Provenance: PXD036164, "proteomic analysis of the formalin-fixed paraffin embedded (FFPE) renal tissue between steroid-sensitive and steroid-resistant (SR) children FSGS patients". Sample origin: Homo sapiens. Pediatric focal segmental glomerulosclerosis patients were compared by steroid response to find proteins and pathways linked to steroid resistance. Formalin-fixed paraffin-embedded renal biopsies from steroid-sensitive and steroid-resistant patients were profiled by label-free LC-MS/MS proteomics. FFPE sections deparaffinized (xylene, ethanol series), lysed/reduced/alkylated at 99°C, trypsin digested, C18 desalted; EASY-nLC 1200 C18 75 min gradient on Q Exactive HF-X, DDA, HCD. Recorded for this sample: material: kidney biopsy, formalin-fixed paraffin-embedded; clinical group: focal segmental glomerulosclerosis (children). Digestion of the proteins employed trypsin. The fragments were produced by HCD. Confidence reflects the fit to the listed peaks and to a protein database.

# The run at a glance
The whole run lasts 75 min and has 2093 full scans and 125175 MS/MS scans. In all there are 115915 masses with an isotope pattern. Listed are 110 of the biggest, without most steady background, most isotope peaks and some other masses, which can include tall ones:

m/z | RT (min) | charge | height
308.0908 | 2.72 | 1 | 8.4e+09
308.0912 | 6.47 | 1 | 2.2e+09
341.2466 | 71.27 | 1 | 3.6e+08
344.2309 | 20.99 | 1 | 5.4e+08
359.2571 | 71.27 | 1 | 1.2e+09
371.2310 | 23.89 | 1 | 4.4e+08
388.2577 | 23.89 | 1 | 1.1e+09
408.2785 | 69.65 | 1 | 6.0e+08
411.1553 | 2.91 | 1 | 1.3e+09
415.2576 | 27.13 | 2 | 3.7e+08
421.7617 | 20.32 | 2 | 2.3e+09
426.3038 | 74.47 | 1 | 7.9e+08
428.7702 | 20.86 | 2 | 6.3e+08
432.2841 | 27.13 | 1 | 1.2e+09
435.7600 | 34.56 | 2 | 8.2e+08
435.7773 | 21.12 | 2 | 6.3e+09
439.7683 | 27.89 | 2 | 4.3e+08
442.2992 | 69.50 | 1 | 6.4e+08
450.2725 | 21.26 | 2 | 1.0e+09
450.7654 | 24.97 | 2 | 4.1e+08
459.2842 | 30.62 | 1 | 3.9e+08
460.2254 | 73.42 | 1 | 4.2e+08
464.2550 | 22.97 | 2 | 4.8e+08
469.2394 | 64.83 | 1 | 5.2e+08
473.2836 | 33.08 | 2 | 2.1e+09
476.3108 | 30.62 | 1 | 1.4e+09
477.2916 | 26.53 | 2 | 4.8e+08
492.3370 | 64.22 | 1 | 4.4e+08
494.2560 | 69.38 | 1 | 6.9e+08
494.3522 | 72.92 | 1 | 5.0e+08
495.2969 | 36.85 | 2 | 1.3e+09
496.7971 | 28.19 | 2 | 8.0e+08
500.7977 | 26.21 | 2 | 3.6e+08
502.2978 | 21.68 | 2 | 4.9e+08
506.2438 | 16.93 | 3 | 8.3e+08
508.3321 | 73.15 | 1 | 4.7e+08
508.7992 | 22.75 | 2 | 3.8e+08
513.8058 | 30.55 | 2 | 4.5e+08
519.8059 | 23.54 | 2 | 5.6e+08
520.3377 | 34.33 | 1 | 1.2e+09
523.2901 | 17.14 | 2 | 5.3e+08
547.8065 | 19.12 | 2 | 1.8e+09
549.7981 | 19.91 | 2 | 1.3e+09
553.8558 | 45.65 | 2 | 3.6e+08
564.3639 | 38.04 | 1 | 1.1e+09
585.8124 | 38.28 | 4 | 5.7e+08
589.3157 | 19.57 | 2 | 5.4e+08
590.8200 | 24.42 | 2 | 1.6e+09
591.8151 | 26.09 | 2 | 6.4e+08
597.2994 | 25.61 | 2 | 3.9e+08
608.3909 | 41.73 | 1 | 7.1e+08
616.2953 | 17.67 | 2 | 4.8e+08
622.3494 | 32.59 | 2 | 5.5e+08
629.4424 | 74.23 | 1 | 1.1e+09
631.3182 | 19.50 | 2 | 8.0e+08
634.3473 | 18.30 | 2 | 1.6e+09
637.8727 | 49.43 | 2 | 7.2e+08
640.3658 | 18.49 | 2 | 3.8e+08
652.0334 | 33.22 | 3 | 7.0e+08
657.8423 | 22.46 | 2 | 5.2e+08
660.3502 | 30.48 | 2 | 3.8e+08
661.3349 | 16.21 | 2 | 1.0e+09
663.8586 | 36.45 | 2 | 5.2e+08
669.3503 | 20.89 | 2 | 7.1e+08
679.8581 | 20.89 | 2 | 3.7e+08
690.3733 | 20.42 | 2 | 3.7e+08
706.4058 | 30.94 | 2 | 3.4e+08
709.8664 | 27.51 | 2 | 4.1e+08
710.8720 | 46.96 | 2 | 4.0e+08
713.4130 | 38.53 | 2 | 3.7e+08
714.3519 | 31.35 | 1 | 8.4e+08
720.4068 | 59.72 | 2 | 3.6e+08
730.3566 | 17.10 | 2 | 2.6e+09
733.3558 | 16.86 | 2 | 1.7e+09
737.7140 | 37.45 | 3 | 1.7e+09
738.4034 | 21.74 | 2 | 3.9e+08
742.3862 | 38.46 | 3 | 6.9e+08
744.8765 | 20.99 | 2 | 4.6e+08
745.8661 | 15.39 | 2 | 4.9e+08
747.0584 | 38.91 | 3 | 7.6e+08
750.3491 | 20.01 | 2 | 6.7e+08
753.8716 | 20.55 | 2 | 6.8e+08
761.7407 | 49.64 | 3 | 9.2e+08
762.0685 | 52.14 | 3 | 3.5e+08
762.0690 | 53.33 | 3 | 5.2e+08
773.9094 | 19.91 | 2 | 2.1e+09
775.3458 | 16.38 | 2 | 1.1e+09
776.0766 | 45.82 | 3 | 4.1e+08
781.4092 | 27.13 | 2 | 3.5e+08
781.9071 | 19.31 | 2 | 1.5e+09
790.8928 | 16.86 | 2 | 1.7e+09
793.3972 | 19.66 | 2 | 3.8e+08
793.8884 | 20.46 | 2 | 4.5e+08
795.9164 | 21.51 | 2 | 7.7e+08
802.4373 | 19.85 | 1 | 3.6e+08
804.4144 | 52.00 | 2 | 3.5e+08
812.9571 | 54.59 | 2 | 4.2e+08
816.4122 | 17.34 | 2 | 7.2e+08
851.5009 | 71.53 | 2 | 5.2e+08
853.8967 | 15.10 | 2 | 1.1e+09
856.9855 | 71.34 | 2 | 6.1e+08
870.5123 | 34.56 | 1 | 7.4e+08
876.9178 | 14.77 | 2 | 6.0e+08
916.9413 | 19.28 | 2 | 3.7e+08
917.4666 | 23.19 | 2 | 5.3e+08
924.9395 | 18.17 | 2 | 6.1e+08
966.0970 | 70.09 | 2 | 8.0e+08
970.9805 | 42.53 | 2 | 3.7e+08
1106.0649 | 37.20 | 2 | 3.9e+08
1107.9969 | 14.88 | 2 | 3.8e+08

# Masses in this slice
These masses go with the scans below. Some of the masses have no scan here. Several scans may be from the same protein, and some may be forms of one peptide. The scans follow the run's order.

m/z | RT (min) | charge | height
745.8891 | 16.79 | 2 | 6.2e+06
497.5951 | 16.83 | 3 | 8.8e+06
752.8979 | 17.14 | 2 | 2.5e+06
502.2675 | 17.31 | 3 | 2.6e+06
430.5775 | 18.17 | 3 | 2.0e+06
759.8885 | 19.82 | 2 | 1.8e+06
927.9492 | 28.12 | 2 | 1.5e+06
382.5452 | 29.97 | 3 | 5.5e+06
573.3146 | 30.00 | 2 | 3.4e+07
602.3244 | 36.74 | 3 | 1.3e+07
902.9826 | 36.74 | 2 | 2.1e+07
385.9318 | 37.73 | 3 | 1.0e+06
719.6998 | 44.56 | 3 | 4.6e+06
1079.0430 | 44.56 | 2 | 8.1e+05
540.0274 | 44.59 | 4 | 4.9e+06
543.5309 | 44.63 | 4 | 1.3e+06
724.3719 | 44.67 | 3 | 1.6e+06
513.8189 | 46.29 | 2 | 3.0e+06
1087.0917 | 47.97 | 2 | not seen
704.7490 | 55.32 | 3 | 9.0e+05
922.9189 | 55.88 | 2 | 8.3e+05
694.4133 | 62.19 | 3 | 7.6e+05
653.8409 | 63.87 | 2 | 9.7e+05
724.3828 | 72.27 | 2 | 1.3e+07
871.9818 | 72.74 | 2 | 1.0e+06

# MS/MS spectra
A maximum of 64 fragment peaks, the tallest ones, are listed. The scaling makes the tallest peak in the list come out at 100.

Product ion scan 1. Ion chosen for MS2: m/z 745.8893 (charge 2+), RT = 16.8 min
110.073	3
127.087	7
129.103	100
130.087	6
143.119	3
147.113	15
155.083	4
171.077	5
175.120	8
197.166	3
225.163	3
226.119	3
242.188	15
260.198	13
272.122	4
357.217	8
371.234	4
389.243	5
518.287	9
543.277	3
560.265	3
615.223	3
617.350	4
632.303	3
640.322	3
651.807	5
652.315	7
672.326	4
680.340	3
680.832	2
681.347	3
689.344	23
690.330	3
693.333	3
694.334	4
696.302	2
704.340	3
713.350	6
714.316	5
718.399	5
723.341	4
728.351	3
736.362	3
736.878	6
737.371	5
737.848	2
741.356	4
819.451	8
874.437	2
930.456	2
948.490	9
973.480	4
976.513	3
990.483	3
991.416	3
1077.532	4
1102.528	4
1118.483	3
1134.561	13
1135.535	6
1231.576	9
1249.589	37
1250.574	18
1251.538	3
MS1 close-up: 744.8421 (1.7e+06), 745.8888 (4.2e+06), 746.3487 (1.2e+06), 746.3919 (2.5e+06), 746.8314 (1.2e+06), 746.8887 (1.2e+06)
Call: LKDGEETTVEEIK
Assignment confidence: very strong, 99%
Lower-ranked matches: none
Source protein: Medium-chain acyl-CoA ligase ACSF2, mitochondrial (ACSF2, Q96CM8)
Identified fragments: 129.103 = y1-H2O+ | 130.087 = y1-NH3+ | 147.113 = y1+ | 225.163 = b2-NH3+ | 242.188 = b2+ | 260.198 = y2+ | 357.217 = b3+ | 371.234 = y3-H2O+ | 389.243 = y3+ | 518.287 = y4+ | 543.277 = b5+ | 617.350 = y5+ | 672.326 = b6+ | 680.340 = y12-H2O++ | 680.832 = y12-NH3++ | 689.344 = y12++ | 718.399 = y6+ | 736.878 = precursor-H2O++ | 737.371 = precursor-NH3++ | 819.451 = y7+ | 948.490 = y8+ | 973.480 = b9+ | 1077.532 = y9+ | 1102.528 = b10+ | 1134.561 = y10+ | 1231.576 = b11+ | 1249.589 = y11+

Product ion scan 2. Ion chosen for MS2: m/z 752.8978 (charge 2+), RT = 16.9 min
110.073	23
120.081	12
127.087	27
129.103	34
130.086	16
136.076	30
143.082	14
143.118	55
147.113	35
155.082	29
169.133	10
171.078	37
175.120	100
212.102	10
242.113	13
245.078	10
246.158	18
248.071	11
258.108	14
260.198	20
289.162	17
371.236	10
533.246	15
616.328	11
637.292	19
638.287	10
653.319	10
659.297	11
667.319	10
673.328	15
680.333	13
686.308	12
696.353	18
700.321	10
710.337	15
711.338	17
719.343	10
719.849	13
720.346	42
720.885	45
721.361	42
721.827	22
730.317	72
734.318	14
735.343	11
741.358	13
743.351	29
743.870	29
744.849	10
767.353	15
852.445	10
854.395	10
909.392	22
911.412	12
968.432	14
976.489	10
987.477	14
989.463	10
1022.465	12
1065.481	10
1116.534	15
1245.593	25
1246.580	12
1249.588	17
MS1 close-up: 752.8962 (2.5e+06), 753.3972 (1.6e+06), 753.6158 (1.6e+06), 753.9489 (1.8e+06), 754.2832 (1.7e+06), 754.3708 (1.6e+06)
Call: LK[Methyl]DGEETTVEEIK
Assignment confidence: very weak, 35%
Lower-ranked matches: none
Source protein: Medium-chain acyl-CoA ligase ACSF2, mitochondrial (ACSF2, Q96CM8), if the peptide is right
Identified fragments: 129.103 = y1-H2O+ | 130.086 = y1-NH3+ | 147.113 = y1+ | 260.198 = y2+ | 371.236 = b3+ | 696.353 = y12++ | 1245.593 = b11+ | 1249.588 = y11+

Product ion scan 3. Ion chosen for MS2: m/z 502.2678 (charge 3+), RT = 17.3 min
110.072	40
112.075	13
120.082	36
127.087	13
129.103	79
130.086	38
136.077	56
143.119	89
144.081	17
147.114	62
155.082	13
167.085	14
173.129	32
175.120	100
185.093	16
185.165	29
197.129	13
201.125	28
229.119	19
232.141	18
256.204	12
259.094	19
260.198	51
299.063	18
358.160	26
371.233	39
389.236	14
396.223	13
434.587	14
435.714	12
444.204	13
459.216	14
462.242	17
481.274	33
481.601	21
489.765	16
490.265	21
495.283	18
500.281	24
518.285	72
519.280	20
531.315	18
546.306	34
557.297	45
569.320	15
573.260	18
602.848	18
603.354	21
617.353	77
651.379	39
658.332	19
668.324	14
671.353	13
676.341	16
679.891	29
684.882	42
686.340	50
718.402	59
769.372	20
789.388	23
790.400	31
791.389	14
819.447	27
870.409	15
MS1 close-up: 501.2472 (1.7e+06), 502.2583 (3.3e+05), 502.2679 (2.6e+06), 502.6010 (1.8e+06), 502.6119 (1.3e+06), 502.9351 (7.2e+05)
Against scan 1, the neutral mass is about 14.02 Da heavier. Shared peaks include scan 1's y1+, y2+, y3+, y4+, y5+, y6+ and y7+. Shifted by that mass: scan 1's b2+ to 256.204, b3+ to 371.233, b5+ to 557.297, b6+ to 686.340.
Call: LK[Methyl]DGEETTVEEIK
Assignment confidence: moderate, 80%
Lower-ranked matches: LKDGE[Methyl]ETTVEEIK [very weak, 5%]
Source protein: Medium-chain acyl-CoA ligase ACSF2, mitochondrial (ACSF2, Q96CM8)
Identified fragments under the best match: 129.103 = y1-H2O+ | 130.086 = y1-NH3+ | 147.114 = y1+ | 256.204 = b2+ | 260.198 = y2+ | 358.160 = internal-VEE | 371.233 = b3+ | 389.236 = y3+ | 435.714 = b8-H2O++ | 500.281 = y4-H2O+ | 518.285 = y4+ | 557.297 = b5+ | 617.353 = y5+ | 668.324 = b6-H2O+ | 686.340 = b6+ | 718.402 = y6+ | 769.372 = b7-H2O+ | 819.447 = y7+

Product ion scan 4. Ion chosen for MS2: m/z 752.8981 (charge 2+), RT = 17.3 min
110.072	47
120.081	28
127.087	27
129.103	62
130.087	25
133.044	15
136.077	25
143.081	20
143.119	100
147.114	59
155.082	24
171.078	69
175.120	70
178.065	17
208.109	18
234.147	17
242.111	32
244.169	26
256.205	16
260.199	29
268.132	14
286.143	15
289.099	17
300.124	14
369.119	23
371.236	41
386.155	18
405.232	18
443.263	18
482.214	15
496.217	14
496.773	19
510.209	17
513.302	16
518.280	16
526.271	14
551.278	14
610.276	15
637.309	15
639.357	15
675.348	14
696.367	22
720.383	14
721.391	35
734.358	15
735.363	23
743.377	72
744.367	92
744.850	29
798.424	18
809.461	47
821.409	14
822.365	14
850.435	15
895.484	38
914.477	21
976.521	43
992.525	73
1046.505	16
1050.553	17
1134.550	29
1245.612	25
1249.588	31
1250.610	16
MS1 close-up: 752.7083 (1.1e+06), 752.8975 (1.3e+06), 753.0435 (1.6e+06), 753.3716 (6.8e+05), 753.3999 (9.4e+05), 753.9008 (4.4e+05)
Call: LK[Methyl]DGEETTVEEIK
Assignment confidence: weak, 40%
Lower-ranked matches: none
Source protein: Medium-chain acyl-CoA ligase ACSF2, mitochondrial (ACSF2, Q96CM8), if the peptide is right
Identified fragments: 129.103 = y1-H2O+ | 130.087 = y1-NH3+ | 147.114 = y1+ | 256.205 = b2+ | 260.199 = y2+ | 371.236 = b3+ | 518.280 = y4+ | 696.367 = y12++ | 744.367 = precursor-NH3++ | 1134.550 = y10+ | 1245.612 = b11+ | 1249.588 = y11+

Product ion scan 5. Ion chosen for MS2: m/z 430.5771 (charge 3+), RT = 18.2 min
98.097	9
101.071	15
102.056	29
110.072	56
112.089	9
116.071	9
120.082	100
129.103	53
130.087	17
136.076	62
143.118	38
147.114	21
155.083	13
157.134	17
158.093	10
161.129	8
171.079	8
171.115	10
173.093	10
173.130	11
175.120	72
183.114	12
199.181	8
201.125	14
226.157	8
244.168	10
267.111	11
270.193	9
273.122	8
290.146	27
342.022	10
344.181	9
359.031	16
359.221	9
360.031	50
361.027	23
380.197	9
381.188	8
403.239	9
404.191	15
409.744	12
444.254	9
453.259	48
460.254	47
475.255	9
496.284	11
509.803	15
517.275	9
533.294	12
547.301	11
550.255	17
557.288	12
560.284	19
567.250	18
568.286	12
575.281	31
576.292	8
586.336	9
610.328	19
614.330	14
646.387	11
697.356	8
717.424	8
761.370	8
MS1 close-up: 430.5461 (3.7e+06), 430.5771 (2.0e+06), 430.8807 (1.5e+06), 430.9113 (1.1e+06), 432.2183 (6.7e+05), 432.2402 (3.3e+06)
Call: no confident match

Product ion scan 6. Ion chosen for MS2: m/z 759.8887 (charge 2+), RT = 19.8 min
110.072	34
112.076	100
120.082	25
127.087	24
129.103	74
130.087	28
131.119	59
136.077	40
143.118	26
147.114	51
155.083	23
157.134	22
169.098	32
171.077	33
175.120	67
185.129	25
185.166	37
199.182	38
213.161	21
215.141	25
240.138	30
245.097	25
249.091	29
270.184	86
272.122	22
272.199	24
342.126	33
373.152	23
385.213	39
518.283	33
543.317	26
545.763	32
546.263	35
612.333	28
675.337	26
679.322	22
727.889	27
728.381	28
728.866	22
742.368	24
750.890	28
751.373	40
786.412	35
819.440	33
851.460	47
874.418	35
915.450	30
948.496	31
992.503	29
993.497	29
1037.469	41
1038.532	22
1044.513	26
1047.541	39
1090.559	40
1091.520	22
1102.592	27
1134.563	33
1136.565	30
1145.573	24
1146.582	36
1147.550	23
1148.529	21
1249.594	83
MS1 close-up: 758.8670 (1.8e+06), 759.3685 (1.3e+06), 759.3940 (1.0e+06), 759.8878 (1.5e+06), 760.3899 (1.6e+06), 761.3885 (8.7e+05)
Relative to scan 1, this peptide measures about 28.00 Da heavier. Recurring here: that scan's y1+, y4+, y7+, y8+, y10+ and y11+. Shifted by that mass: scan 1's b2+ to 270.184, b3+ to 385.213.
Call: LK[Formyl]DGEETTVEEIK
Assignment confidence: moderate, 70%
Lower-ranked matches: [Formyl]-LKDGEETTVEEIK [very weak, 15%]
Source protein: Medium-chain acyl-CoA ligase ACSF2, mitochondrial (ACSF2, Q96CM8)
Identified fragments under the best match: 129.103 = y1-H2O+ | 130.087 = y1-NH3+ | 147.114 = y1+ | 270.184 = b2+ | 385.213 = b3+ | 518.283 = y4+ | 750.890 = precursor-H2O++ | 751.373 = precursor-NH3++ | 819.440 = y7+ | 948.496 = y8+ | 1134.563 = y10+ | 1249.594 = y11+

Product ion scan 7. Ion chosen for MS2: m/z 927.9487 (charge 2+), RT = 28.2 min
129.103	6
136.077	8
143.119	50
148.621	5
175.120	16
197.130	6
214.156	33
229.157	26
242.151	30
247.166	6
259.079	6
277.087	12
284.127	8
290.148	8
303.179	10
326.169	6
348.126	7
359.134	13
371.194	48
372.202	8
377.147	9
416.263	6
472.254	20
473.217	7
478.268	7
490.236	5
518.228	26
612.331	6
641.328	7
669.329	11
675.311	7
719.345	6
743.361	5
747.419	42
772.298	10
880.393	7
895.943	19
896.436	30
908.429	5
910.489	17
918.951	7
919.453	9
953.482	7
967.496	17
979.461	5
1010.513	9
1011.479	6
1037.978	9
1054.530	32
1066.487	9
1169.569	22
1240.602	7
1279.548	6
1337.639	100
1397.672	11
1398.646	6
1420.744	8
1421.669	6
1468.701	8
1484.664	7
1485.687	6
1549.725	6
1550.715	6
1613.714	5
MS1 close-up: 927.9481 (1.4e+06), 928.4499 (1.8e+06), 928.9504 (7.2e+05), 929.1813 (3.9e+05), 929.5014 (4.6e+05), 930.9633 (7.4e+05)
Call: [Carbamidomethyl]-LAEM[Oxidation]PADSGYPAYLGAR
Assignment confidence: moderate, 70%
Lower-ranked matches: none
Source protein: V-type proton ATPase catalytic subunit A (ATP6V1A, P38606), if the peptide is right
Identified fragments: 136.077 = imm Y | 143.119 = a1+ | 175.120 = y1+ | 214.156 = a2+ | 242.151 = b2+ | 277.087 = internal-EM[Oxidation] | 284.127 = internal-PAD | 303.179 = y3+ | 348.126 = internal-AEM[Oxidation] | 371.194 = b3+ | 416.263 = y4+ | 490.236 = a4+ | 518.228 = b4+ | 669.329 = y13++ | 747.419 = y7+ | 895.943 = precursor-CH4SO++ | 910.489 = y8+ | 918.951 = precursor-H2O++ | 919.453 = precursor-H2O++ isotope | 967.496 = y9+ | 1054.530 = y10+ | 1169.569 = y11+ | 1240.602 = y12+ | 1337.639 = y13+ | 1484.664 = y14+ | 1549.725 = y15-CH4SO+ | 1550.715 = y15-CH4SO+ isotope | 1613.714 = y15+

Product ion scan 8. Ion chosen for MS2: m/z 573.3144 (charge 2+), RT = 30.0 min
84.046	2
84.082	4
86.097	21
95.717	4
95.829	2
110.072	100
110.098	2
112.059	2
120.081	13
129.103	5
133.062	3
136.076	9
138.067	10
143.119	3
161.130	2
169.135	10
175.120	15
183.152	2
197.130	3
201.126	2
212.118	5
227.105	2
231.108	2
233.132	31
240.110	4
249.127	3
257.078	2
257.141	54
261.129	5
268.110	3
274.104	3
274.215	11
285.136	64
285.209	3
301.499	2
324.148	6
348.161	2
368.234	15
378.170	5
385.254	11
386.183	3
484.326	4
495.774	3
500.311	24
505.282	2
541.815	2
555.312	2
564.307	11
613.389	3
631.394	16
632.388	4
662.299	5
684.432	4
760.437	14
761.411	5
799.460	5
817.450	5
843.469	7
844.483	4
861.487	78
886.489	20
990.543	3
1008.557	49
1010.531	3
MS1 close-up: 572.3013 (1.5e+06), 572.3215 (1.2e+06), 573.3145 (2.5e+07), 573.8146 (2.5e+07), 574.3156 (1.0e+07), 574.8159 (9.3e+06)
Call: HFTEFVPLR
Assignment confidence: very strong, 99%
Lower-ranked matches: none
Source protein: V-type proton ATPase catalytic subunit A (ATP6V1A, P38606)
Identified fragments: 84.046 = imm E-H2O | 86.097 = imm L/I | 110.072 = imm H | 120.081 = imm F | 169.135 = internal-VP-CO | 175.120 = y1+ | 197.130 = internal-VP | 249.127 = internal-FT | 257.141 = a2+ | 285.136 = b2+ | 368.234 = y3-NH3+ | 378.170 = internal-FTE | 385.254 = y3+ | 386.183 = b3+ | 484.326 = y4+ | 495.774 = y8-H2O++ | 564.307 = precursor-H2O++ | 631.394 = y5+ | 662.299 = b5+ | 760.437 = y6+ | 843.469 = y7-H2O+ | 861.487 = y7+ | 990.543 = y8-H2O+ | 1008.557 = y8+

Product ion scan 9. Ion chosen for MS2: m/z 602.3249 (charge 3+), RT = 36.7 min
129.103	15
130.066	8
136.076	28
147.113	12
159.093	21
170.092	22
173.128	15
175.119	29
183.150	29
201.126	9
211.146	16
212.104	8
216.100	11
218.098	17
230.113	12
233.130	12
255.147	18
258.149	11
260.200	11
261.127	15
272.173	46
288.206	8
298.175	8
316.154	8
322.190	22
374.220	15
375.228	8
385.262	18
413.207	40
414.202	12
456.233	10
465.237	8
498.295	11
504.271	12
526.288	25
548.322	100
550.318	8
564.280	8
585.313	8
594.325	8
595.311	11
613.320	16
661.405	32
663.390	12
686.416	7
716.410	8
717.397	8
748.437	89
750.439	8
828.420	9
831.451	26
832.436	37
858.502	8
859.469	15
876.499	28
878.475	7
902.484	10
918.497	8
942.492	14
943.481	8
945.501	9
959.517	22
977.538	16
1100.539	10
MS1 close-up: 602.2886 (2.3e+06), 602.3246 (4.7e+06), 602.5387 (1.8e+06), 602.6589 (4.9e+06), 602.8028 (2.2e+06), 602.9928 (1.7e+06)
Call: PLSDISSQTQSIYIPR
Assignment confidence: very strong, 99%
Lower-ranked matches: none
Source protein: V-type proton ATPase catalytic subunit A (ATP6V1A, P38606)
Identified fragments: 136.076 = imm Y | 173.128 = internal-LS-CO | 175.119 = y1+ | 183.150 = a2+ | 201.126 = internal-LS | 211.146 = b2+ | 212.104 = internal-QT-H2O | 216.100 = internal-SQ | 230.113 = internal-QT | 255.147 = y2-NH3+ | 272.173 = y2+ | 298.175 = b3+ | 316.154 = internal-LSD | 385.262 = y3+ | 413.207 = b4+ | 498.295 = a5+ | 526.288 = b5+ | 548.322 = y4+ | 595.311 = b6-H2O+ | 613.320 = b6+ | 661.405 = y5+ | 748.437 = y6+ | 828.420 = b8+ | 859.469 = y7-NH3+ | 876.499 = y7+ | 977.538 = y8+

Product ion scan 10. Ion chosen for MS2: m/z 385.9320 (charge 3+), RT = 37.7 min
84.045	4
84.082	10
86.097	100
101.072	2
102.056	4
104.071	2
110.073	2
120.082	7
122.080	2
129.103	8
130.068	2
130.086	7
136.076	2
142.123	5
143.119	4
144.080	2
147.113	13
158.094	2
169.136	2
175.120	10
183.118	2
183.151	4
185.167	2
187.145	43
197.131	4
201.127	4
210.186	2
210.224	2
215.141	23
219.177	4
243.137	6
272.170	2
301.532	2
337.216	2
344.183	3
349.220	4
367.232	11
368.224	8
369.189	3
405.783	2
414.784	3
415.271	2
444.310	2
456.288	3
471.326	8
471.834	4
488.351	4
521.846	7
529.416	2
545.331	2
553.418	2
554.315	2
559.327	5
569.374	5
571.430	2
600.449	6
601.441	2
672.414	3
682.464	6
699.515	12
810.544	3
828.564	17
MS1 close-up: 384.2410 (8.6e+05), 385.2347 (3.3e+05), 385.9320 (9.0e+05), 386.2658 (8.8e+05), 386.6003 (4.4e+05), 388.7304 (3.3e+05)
Call: ITLEVAK[Dimethyl]LIK
Assignment confidence: strong, 85%
Lower-ranked matches: none
Source protein: V-type proton ATPase catalytic subunit A (ATP6V1A, P38606)
Identified fragments: 84.045 = imm E-H2O | 84.082 = imm K-NH3 | 86.097 = imm L/I | 102.056 = imm E | 129.103 = y1-H2O+ | 130.086 = y1-NH3+ | 147.113 = y1+ | 187.145 = y3++ | 197.131 = b2-H2O+ | 215.141 = b2+ | 243.137 = internal-LE | 344.183 = internal-TLE | 405.783 = y7-H2O++ | 414.784 = y7++ | 456.288 = internal-EVAK[Dimethyl] | 471.326 = y8++ | 521.846 = y9++ | 529.416 = y4+ | 600.449 = y5+ | 699.515 = y6+ | 810.544 = y7-H2O+ | 828.564 = y7+

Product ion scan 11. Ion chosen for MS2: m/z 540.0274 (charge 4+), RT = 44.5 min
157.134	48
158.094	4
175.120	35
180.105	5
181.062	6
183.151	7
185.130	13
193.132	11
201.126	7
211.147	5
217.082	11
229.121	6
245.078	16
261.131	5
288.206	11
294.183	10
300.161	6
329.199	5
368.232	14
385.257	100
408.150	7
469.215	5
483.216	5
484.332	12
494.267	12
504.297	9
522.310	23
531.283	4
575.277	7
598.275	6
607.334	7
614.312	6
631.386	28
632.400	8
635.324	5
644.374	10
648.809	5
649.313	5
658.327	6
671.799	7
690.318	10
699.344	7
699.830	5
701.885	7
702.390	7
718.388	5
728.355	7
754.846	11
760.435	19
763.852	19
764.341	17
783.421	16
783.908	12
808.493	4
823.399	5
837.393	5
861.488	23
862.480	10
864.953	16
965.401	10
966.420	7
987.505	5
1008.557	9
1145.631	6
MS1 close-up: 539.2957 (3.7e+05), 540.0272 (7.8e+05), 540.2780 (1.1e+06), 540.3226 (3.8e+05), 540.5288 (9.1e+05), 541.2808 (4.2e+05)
Relative to scan 8, the neutral mass is about 1011.47 Da heavier. Recurring here: that scan's y1+, y3+, y4+, y5+, y6+, y7+ and y8+.
Call: ALDEYYDK[Methyl]HFTEFVPLR
Assignment confidence: strong, 85%
Lower-ranked matches: ALDEYYD[Methyl]KHFTEFVPLR [very weak, 5%]
Source protein: V-type proton ATPase catalytic subunit A (ATP6V1A, P38606)
Identified fragments under the best match: 157.134 = a2+ | 158.094 = y1-NH3+ | 175.120 = y1+ | 183.151 = internal-PL-CO | 185.130 = b2+ | 193.132 = y3++ | 201.126 = internal-LD-CO | 211.147 = internal-PL | 217.082 = internal-DE-CO | 229.121 = internal-LD | 245.078 = internal-DE | 288.206 = y2+ | 300.161 = b3+ | 368.232 = y3-NH3+ | 385.257 = y3+ | 484.332 = y4+ | 575.277 = b9++ | 631.386 = y5+ | 644.374 = y10++ | 648.809 = b10++ | 649.313 = b10++ isotope | 658.327 = y15+++ | 690.318 = b11-H2O++ | 701.885 = y11++ | 702.390 = y11++ isotope | 754.846 = b12-H2O++ | 760.435 = y6+ | 763.852 = b12++ | 783.421 = y12++ | 837.393 = b13++ | 861.488 = y7+ | 864.953 = y13++ | 1008.557 = y8+ | 1145.631 = y9+

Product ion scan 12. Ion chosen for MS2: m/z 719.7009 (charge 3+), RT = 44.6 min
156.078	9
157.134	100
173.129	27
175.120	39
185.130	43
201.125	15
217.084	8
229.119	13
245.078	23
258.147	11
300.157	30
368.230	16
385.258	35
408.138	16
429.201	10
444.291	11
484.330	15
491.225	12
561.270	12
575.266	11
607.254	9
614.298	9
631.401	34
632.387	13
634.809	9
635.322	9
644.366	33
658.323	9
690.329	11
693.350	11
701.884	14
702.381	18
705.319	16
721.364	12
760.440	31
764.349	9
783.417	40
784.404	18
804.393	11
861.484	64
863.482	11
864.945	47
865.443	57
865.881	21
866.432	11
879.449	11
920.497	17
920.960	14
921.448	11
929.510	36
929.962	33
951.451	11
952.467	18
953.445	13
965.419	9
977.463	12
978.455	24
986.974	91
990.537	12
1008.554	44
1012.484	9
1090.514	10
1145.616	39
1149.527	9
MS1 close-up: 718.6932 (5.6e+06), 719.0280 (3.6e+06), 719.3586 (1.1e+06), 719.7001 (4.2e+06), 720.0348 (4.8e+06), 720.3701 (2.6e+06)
The same neutral mass as scan 11, in a different charge state and at about the same time. Recurring here: that scan's y7+, y8+, y9+, y10++, y11++, y12++, y13++ and y15+++.
Call: ALDEYYDK[Methyl]HFTEFVPLR
Assignment confidence: strong, 90%
Lower-ranked matches: none
Source protein: V-type proton ATPase catalytic subunit A (ATP6V1A, P38606)
Identified fragments: 157.134 = a2+ | 175.120 = y1+ | 185.130 = b2+ | 201.125 = internal-LD-CO | 217.084 = internal-DE-CO | 229.119 = internal-LD | 245.078 = internal-DE | 258.147 = internal-DK[Methyl] | 300.157 = b3+ | 368.230 = y3-NH3+ | 385.258 = y3+ | 429.201 = b4+ | 484.330 = y4+ | 575.266 = b9++ | 631.401 = y5+ | 644.366 = y10++ | 658.323 = y15+++ | 690.329 = b11-H2O++ | 701.884 = y11++ | 702.381 = y11++ isotope | 760.440 = y6+ | 783.417 = y12++ | 861.484 = y7+ | 864.945 = y13++ | 865.443 = y13++ isotope | 920.960 = y14-NH3++ | 986.974 = y15++ | 990.537 = y8-H2O+ | 1008.554 = y8+ | 1145.616 = y9+ | 1149.527 = b9+

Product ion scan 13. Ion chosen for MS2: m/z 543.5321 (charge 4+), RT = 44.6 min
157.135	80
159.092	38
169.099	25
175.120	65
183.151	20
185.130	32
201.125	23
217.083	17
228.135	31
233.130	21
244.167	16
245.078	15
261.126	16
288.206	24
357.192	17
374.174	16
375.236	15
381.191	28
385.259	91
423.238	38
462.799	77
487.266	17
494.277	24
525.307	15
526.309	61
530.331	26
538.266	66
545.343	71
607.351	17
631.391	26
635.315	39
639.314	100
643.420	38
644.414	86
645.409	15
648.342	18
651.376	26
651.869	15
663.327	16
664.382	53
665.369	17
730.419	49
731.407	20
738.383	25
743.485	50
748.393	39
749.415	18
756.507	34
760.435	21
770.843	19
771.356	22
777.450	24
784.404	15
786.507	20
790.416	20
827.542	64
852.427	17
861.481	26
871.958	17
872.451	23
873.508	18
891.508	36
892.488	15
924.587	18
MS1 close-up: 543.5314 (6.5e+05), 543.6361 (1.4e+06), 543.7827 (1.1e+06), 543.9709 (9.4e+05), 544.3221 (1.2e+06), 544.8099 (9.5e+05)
Against scan 12, this peptide measures about 14.02 Da heavier. The peaks in common include scan 12's b2+, y1+, y3+, y5+, y6+ and y7+. Moved by the same mass, divided by the ion's charge: scan 12's y10++ to 651.376, y12++ to 790.416, y13++ to 871.958.
Call: ALDEYYDK[Dimethyl]HFTEFVPLR
Assignment confidence: strong, 85%
Lower-ranked matches: none
Source protein: V-type proton ATPase catalytic subunit A (ATP6V1A, P38606)
Identified fragments: 157.135 = a2+ | 175.120 = y1+ | 185.130 = b2+ | 288.206 = y2+ | 385.259 = y3+ | 631.391 = y5+ | 651.376 = y10++ | 760.435 = y6+ | 770.843 = b12++ | 790.416 = y12++ | 861.481 = y7+ | 871.958 = y13++

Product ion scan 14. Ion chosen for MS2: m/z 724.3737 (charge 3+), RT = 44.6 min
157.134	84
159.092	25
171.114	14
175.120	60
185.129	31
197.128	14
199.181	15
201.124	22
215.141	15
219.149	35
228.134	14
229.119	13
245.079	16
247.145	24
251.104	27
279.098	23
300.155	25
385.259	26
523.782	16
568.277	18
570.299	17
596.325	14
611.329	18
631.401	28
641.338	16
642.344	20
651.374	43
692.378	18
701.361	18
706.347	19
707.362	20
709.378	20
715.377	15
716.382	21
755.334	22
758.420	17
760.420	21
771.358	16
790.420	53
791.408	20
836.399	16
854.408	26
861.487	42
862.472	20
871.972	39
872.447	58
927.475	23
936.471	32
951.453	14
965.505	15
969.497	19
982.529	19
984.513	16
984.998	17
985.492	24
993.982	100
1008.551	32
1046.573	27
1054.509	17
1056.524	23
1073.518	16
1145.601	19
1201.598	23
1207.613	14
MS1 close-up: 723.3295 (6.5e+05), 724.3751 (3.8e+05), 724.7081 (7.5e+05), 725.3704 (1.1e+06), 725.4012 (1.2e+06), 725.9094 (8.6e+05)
The same neutral mass as scan 13, in a different charge state and at about the same time. Recurring here: that scan's b2+, y1+, y3+, y5+, y6+, y7+, y10++ and y12++.
Call: ALDEYYDK[Dimethyl]HFTEFVPLR
Assignment confidence: strong, 90%
Lower-ranked matches: none
Source protein: V-type proton ATPase catalytic subunit A (ATP6V1A, P38606)
Identified fragments: 157.134 = a2+ | 175.120 = y1+ | 185.129 = b2+ | 300.155 = b3+ | 385.259 = y3+ | 631.401 = y5+ | 651.374 = y10++ | 755.334 = b6+ | 760.420 = y6+ | 790.420 = y12++ | 861.487 = y7+ | 927.475 = y14-H2O++ | 936.471 = y14++ | 993.982 = y15++ | 1008.551 = y8+ | 1145.601 = y9+

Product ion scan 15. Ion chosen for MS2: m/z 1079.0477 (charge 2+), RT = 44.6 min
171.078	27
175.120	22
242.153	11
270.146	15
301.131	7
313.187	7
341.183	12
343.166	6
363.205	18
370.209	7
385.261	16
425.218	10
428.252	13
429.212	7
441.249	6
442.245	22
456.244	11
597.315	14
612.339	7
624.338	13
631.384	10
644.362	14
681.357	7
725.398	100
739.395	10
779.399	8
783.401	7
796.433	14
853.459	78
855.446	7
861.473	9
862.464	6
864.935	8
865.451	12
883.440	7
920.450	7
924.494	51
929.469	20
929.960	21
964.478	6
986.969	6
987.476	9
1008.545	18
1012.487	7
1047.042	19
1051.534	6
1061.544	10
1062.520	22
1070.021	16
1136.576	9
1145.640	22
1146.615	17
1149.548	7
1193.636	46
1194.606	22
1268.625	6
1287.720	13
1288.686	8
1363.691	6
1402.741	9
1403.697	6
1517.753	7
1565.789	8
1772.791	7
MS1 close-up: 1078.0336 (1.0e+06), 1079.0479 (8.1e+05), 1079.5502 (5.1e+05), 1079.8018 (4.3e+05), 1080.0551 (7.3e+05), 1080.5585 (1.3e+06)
The same neutral mass as scan 12, at another charge and at about the same time. Shared peaks include that scan's y1+, y3+, y7+, y8+, y10++, y12++, y13++ and y15++.
Call: ALDEYYDK[Methyl]HFTEFVPLR
Assignment confidence: strong, 90%
Lower-ranked matches: none
Source protein: V-type proton ATPase catalytic subunit A (ATP6V1A, P38606)
Identified fragments: 175.120 = y1+ | 385.261 = y3+ | 631.384 = y5+ | 644.362 = y10++ | 783.401 = y12++ | 861.473 = y7+ | 864.935 = y13++ | 920.450 = y14-H2O++ | 929.469 = y14++ | 986.969 = y15++ | 987.476 = y15++ isotope | 1008.545 = y8+ | 1070.021 = precursor-H2O++ | 1287.720 = y10+ | 1402.741 = y11+ | 1565.789 = y12+ | 1772.791 = b14+

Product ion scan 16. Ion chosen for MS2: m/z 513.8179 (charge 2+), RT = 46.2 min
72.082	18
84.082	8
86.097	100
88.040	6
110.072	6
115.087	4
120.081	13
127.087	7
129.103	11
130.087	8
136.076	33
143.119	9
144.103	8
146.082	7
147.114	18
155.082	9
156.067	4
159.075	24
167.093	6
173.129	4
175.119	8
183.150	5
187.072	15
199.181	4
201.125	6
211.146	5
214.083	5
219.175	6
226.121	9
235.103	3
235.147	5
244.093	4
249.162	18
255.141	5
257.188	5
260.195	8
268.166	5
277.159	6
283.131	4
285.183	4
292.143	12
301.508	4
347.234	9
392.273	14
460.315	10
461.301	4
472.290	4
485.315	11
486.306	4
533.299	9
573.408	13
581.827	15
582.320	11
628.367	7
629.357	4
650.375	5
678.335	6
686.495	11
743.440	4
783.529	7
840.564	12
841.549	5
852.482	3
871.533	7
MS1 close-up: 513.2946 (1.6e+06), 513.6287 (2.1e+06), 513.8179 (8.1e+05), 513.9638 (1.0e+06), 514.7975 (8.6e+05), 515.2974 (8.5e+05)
Call: DAGPLLISLK
Assignment confidence: very strong, 99%
Lower-ranked matches: none
Source protein: Coronin-1A (CORO1A, P31146)
Identified fragments: 84.082 = imm K-NH3 | 86.097 = imm L/I | 88.040 = a1+ | 127.087 = internal-GP-CO | 129.103 = y1-H2O+ | 130.087 = y1-NH3+ | 147.114 = y1+ | 155.082 = internal-GP | 159.075 = a2+ | 173.129 = internal-IS-CO | 183.150 = internal-PL-CO | 187.072 = b2+ | 201.125 = internal-IS | 211.146 = internal-PL | 226.121 = internal-AGP | 244.093 = b3+ | 260.195 = y2+ | 268.166 = internal-GPL | 347.234 = y3+ | 392.273 = y7++ | 460.315 = y4+ | 573.408 = y5+ | 686.495 = y6+ | 783.529 = y7+ | 840.564 = y8+

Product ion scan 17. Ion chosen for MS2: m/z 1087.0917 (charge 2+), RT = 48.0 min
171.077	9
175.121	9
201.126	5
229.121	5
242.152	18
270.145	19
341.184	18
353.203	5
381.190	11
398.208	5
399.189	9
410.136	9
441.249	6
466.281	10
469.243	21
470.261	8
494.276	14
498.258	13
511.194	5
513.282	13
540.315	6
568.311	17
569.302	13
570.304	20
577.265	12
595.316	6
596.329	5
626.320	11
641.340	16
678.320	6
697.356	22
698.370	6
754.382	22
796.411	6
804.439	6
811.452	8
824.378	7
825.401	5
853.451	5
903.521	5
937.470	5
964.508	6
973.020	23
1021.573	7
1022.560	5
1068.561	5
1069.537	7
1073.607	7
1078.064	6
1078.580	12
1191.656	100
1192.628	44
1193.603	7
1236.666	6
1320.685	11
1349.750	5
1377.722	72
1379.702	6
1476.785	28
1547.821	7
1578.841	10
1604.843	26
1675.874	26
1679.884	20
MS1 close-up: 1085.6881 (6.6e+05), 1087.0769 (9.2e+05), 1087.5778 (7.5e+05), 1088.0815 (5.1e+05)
Call: VGSHITGGDIYGIVSE[Methyl]NSLIK
Assignment confidence: very weak, 30%
Lower-ranked matches: VGSHITGGDIYGIVSENSLIK[Methyl] [very weak, 10%]
Source protein: V-type proton ATPase catalytic subunit A (ATP6V1A, P38606), if the peptide is right
Identified fragments under the best match: 381.190 = b4+ | 469.243 = b10++ | 494.276 = b5+ | 595.316 = b6+ | 804.439 = y7+ | 824.378 = b9+ | 903.521 = y8+ | 937.470 = b10+ | 1073.607 = y10+ | 1078.064 = precursor-H2O++ | 1078.580 = precursor-NH3++ | 1236.666 = y11+ | 1349.750 = y12+ | 1578.841 = y15+ | 1679.884 = y16+

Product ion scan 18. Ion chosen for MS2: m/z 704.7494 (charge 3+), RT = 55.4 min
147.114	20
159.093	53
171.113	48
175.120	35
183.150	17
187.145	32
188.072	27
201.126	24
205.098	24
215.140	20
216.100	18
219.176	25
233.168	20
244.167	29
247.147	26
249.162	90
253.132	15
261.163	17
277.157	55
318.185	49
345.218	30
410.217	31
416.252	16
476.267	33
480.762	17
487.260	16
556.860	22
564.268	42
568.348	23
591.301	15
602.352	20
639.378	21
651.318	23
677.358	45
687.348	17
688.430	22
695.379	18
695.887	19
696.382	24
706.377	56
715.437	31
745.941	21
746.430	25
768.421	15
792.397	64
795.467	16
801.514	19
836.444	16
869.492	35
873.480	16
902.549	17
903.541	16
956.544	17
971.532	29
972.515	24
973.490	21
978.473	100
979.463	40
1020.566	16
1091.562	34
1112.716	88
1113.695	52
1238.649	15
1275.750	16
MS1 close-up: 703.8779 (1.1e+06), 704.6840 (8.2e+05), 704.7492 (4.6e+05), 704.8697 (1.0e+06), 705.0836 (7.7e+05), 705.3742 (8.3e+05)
Call: YIVFVTNYPLTISGK[Dimethyl]IQK
Assignment confidence: very weak, 35%
Lower-ranked matches: none
Source protein: Medium-chain acyl-CoA ligase ACSF2, mitochondrial (ACSF2, Q96CM8), if the peptide is right
Identified fragments: 147.114 = y1+ | 249.162 = a2+ | 277.157 = b2+ | 556.860 = y10++ | 688.430 = y6+ | 745.941 = y13++ | 795.467 = y14++ | 801.514 = y7+ | 1112.716 = y10+ | 1275.750 = y11+

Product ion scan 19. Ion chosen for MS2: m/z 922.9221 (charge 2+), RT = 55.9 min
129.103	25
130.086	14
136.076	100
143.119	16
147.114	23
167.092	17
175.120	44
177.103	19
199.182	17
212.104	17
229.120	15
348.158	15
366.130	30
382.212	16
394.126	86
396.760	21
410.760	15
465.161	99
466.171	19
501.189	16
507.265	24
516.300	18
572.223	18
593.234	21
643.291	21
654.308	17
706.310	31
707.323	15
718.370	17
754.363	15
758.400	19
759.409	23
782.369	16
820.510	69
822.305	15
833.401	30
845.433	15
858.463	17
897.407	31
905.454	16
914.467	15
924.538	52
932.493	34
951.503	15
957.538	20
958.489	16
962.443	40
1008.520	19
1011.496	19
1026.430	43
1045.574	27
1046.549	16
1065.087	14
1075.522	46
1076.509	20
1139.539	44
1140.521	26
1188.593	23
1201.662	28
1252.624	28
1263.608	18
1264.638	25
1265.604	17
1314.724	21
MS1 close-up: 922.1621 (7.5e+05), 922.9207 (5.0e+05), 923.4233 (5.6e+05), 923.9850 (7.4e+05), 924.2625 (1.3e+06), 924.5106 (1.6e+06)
Call: [Formyl]-SDYAQLLEDM[Oxidation]QNAFR
Assignment confidence: strong, 85%
Lower-ranked matches: none
Source protein: V-type proton ATPase catalytic subunit A (ATP6V1A, P38606)
Identified fragments: 136.076 = imm Y | 175.120 = y1+ | 366.130 = a3+ | 394.126 = b3+ | 465.161 = b4+ | 507.265 = y4+ | 706.310 = b6+ | 718.370 = y6-CH4SO+ | 782.369 = y6+ | 962.443 = y8-CH4SO+ | 1026.430 = y8+ | 1075.522 = y9-CH4SO+ | 1252.624 = y10+

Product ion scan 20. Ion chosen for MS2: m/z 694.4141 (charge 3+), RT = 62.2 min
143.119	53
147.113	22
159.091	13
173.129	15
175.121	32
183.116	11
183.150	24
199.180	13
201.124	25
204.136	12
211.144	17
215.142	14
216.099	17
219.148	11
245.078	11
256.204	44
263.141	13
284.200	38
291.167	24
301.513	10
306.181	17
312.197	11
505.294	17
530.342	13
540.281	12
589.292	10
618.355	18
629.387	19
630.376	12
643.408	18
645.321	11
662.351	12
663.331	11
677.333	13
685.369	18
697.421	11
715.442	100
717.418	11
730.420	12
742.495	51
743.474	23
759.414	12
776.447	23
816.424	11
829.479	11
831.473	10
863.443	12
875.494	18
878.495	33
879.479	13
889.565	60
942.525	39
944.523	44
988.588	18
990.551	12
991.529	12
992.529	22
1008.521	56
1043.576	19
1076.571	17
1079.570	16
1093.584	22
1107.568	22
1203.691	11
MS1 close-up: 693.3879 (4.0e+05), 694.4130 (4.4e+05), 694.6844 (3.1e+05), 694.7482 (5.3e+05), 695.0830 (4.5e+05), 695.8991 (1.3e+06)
Call: IPK[Dimethyl]YIVFVTNYPLTISGK
Assignment confidence: strong, 85%
Lower-ranked matches: none
Source protein: Medium-chain acyl-CoA ligase ACSF2, mitochondrial (ACSF2, Q96CM8)
Identified fragments: 147.113 = y1+ | 183.150 = a2+ | 204.136 = y2+ | 211.144 = b2+ | 291.167 = y3+ | 505.294 = y5+ | 530.342 = b4+ | 643.408 = b5+ | 697.421 = y7-H2O+ | 715.442 = y7+ | 742.495 = b6+ | 776.447 = y14++ | 878.495 = y8+ | 889.565 = b7+ | 992.529 = y9+ | 1076.571 = y10-NH3+ | 1093.584 = y10+ | 1203.691 = b10+

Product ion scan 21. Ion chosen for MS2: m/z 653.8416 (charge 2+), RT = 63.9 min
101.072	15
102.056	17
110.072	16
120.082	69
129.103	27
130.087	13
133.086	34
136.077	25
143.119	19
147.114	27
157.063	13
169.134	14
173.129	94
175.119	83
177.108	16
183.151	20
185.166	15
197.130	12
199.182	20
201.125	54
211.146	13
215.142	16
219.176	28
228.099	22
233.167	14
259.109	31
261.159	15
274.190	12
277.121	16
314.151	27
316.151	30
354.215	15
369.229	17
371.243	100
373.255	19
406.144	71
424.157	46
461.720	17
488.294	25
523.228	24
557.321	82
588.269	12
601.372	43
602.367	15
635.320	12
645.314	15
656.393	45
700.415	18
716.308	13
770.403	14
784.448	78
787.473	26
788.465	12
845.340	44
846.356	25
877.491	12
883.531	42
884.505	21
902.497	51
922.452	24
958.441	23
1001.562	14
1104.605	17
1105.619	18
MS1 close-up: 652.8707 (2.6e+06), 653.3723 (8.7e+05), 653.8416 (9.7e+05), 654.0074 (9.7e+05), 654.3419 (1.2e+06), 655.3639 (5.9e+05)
Call: [Formyl]-FTM[Oxidation]VQVWPVR
Assignment confidence: strong, 90%
Lower-ranked matches: none
Source protein: V-type proton ATPase catalytic subunit A (ATP6V1A, P38606)
Identified fragments: 101.072 = imm Q | 120.082 = imm F | 175.119 = y1+ | 259.109 = b2-H2O+ | 274.190 = y2+ | 277.121 = b2+ | 354.215 = y3-NH3+ | 371.243 = y3+ | 406.144 = b3-H2O+ | 424.157 = b3+ | 523.228 = b4+ | 557.321 = y4+ | 656.393 = y5+ | 784.448 = y6+ | 883.531 = y7+

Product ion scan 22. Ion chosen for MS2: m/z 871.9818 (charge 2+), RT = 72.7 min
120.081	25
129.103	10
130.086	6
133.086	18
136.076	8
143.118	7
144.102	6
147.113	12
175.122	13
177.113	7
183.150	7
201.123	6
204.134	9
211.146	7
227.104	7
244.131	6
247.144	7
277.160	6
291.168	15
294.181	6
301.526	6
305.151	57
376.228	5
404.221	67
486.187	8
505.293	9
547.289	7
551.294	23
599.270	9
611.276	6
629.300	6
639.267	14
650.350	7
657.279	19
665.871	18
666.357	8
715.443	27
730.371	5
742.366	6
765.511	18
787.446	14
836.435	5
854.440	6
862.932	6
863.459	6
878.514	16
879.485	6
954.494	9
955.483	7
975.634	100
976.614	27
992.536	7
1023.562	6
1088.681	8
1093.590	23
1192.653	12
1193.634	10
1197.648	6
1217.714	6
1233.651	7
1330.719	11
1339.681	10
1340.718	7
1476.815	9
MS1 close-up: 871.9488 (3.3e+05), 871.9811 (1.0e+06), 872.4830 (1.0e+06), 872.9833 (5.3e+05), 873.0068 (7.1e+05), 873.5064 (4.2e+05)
Relative to scan 20, the neutral mass is about 338.27 Da lighter. The peaks in common include that scan's y1+, y2+, y3+, y5+, y7+, y8+, y9+ and y10+. Shifted by that mass: scan 20's b6+ to 404.221 (b3+ here), b7+ to 551.294 (b4+ here).
Call: [Formyl]-YIVFVTNYPLTISGK
Assignment confidence: strong, 90%
Lower-ranked matches: none
Source protein: Medium-chain acyl-CoA ligase ACSF2, mitochondrial (ACSF2, Q96CM8)
Identified fragments: 120.081 = imm F | 129.103 = y1-H2O+ | 130.086 = y1-NH3+ | 136.076 = imm Y | 147.113 = y1+ | 183.150 = internal-PL-CO | 201.123 = internal-VT | 204.134 = y2+ | 211.146 = internal-PL | 247.144 = internal-VF | 291.168 = y3+ | 305.151 = b2+ | 376.228 = a3+ | 404.221 = b3+ | 505.293 = y5+ | 547.289 = y10++ | 551.294 = b4+ | 650.350 = b5+ | 715.443 = y7+ | 863.459 = precursor-NH3++ | 878.514 = y8+ | 992.536 = y9+ | 1093.590 = y10+ | 1192.653 = y11+ | 1339.681 = b11+

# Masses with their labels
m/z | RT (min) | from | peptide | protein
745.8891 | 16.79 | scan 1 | LKDGEETTVEEIK | ACSF2
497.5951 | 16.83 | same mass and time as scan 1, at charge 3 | LKDGEETTVEEIK | ACSF2
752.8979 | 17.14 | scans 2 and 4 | LK[Methyl]DGEETTVEEIK (only a guess) | ACSF2, if the peptide is right
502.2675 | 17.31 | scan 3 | LK[Methyl]DGEETTVEEIK (site uncertain) | ACSF2
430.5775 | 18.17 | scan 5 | unknown | -
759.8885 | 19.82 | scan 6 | LK[Formyl]DGEETTVEEIK (site uncertain) | ACSF2
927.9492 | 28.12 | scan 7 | [Carbamidomethyl]-LAEM[Oxidation]PADSGYPAYLGAR (uncertain) | ATP6V1A, if the peptide is right
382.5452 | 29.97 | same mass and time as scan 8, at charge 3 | HFTEFVPLR | ATP6V1A
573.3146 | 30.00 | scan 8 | HFTEFVPLR | ATP6V1A
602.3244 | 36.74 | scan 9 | PLSDISSQTQSIYIPR | ATP6V1A
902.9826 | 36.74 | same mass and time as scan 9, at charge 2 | PLSDISSQTQSIYIPR | ATP6V1A
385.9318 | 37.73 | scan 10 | ITLEVAK[Dimethyl]LIK | ATP6V1A
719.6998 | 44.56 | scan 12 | ALDEYYDK[Methyl]HFTEFVPLR | ATP6V1A
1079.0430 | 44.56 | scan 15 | ALDEYYDK[Methyl]HFTEFVPLR | ATP6V1A
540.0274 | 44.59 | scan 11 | ALDEYYDK[Methyl]HFTEFVPLR (site uncertain) | ATP6V1A
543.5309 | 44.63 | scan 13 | ALDEYYDK[Dimethyl]HFTEFVPLR | ATP6V1A
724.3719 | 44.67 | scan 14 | ALDEYYDK[Dimethyl]HFTEFVPLR | ATP6V1A
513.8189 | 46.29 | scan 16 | DAGPLLISLK | CORO1A
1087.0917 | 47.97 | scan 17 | VGSHITGGDIYGIVSE[Methyl]NSLIK (only a guess) | ATP6V1A, if the peptide is right
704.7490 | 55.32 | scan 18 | YIVFVTNYPLTISGK[Dimethyl]IQK (only a guess) | ACSF2, if the peptide is right
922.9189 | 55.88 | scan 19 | [Formyl]-SDYAQLLEDM[Oxidation]QNAFR | ATP6V1A
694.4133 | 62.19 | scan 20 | IPK[Dimethyl]YIVFVTNYPLTISGK | ACSF2
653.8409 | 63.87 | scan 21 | [Formyl]-FTM[Oxidation]VQVWPVR | ATP6V1A
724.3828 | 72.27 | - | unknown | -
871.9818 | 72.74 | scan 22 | [Formyl]-YIVFVTNYPLTISGK | ACSF2

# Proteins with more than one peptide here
- Scans 1, 3, 6, 20 and 22: 3 peptides of Medium-chain acyl-CoA ligase ACSF2, mitochondrial (ACSF2, Q96CM8). These scans cover residues 558-570 and 582-599 of its 615 residues. Scans 2, 4 and 18 may belong here too.
- Scans 8, 9, 10, 11, 12, 13, 14, 15, 19 and 21: 6 peptides of V-type proton ATPase catalytic subunit A (ATP6V1A, P38606). These scans cover residues 105-120, 203-212, 460-476, 507-516 and 599-613 of its 617 residues. Scans 7 and 17 may belong here too.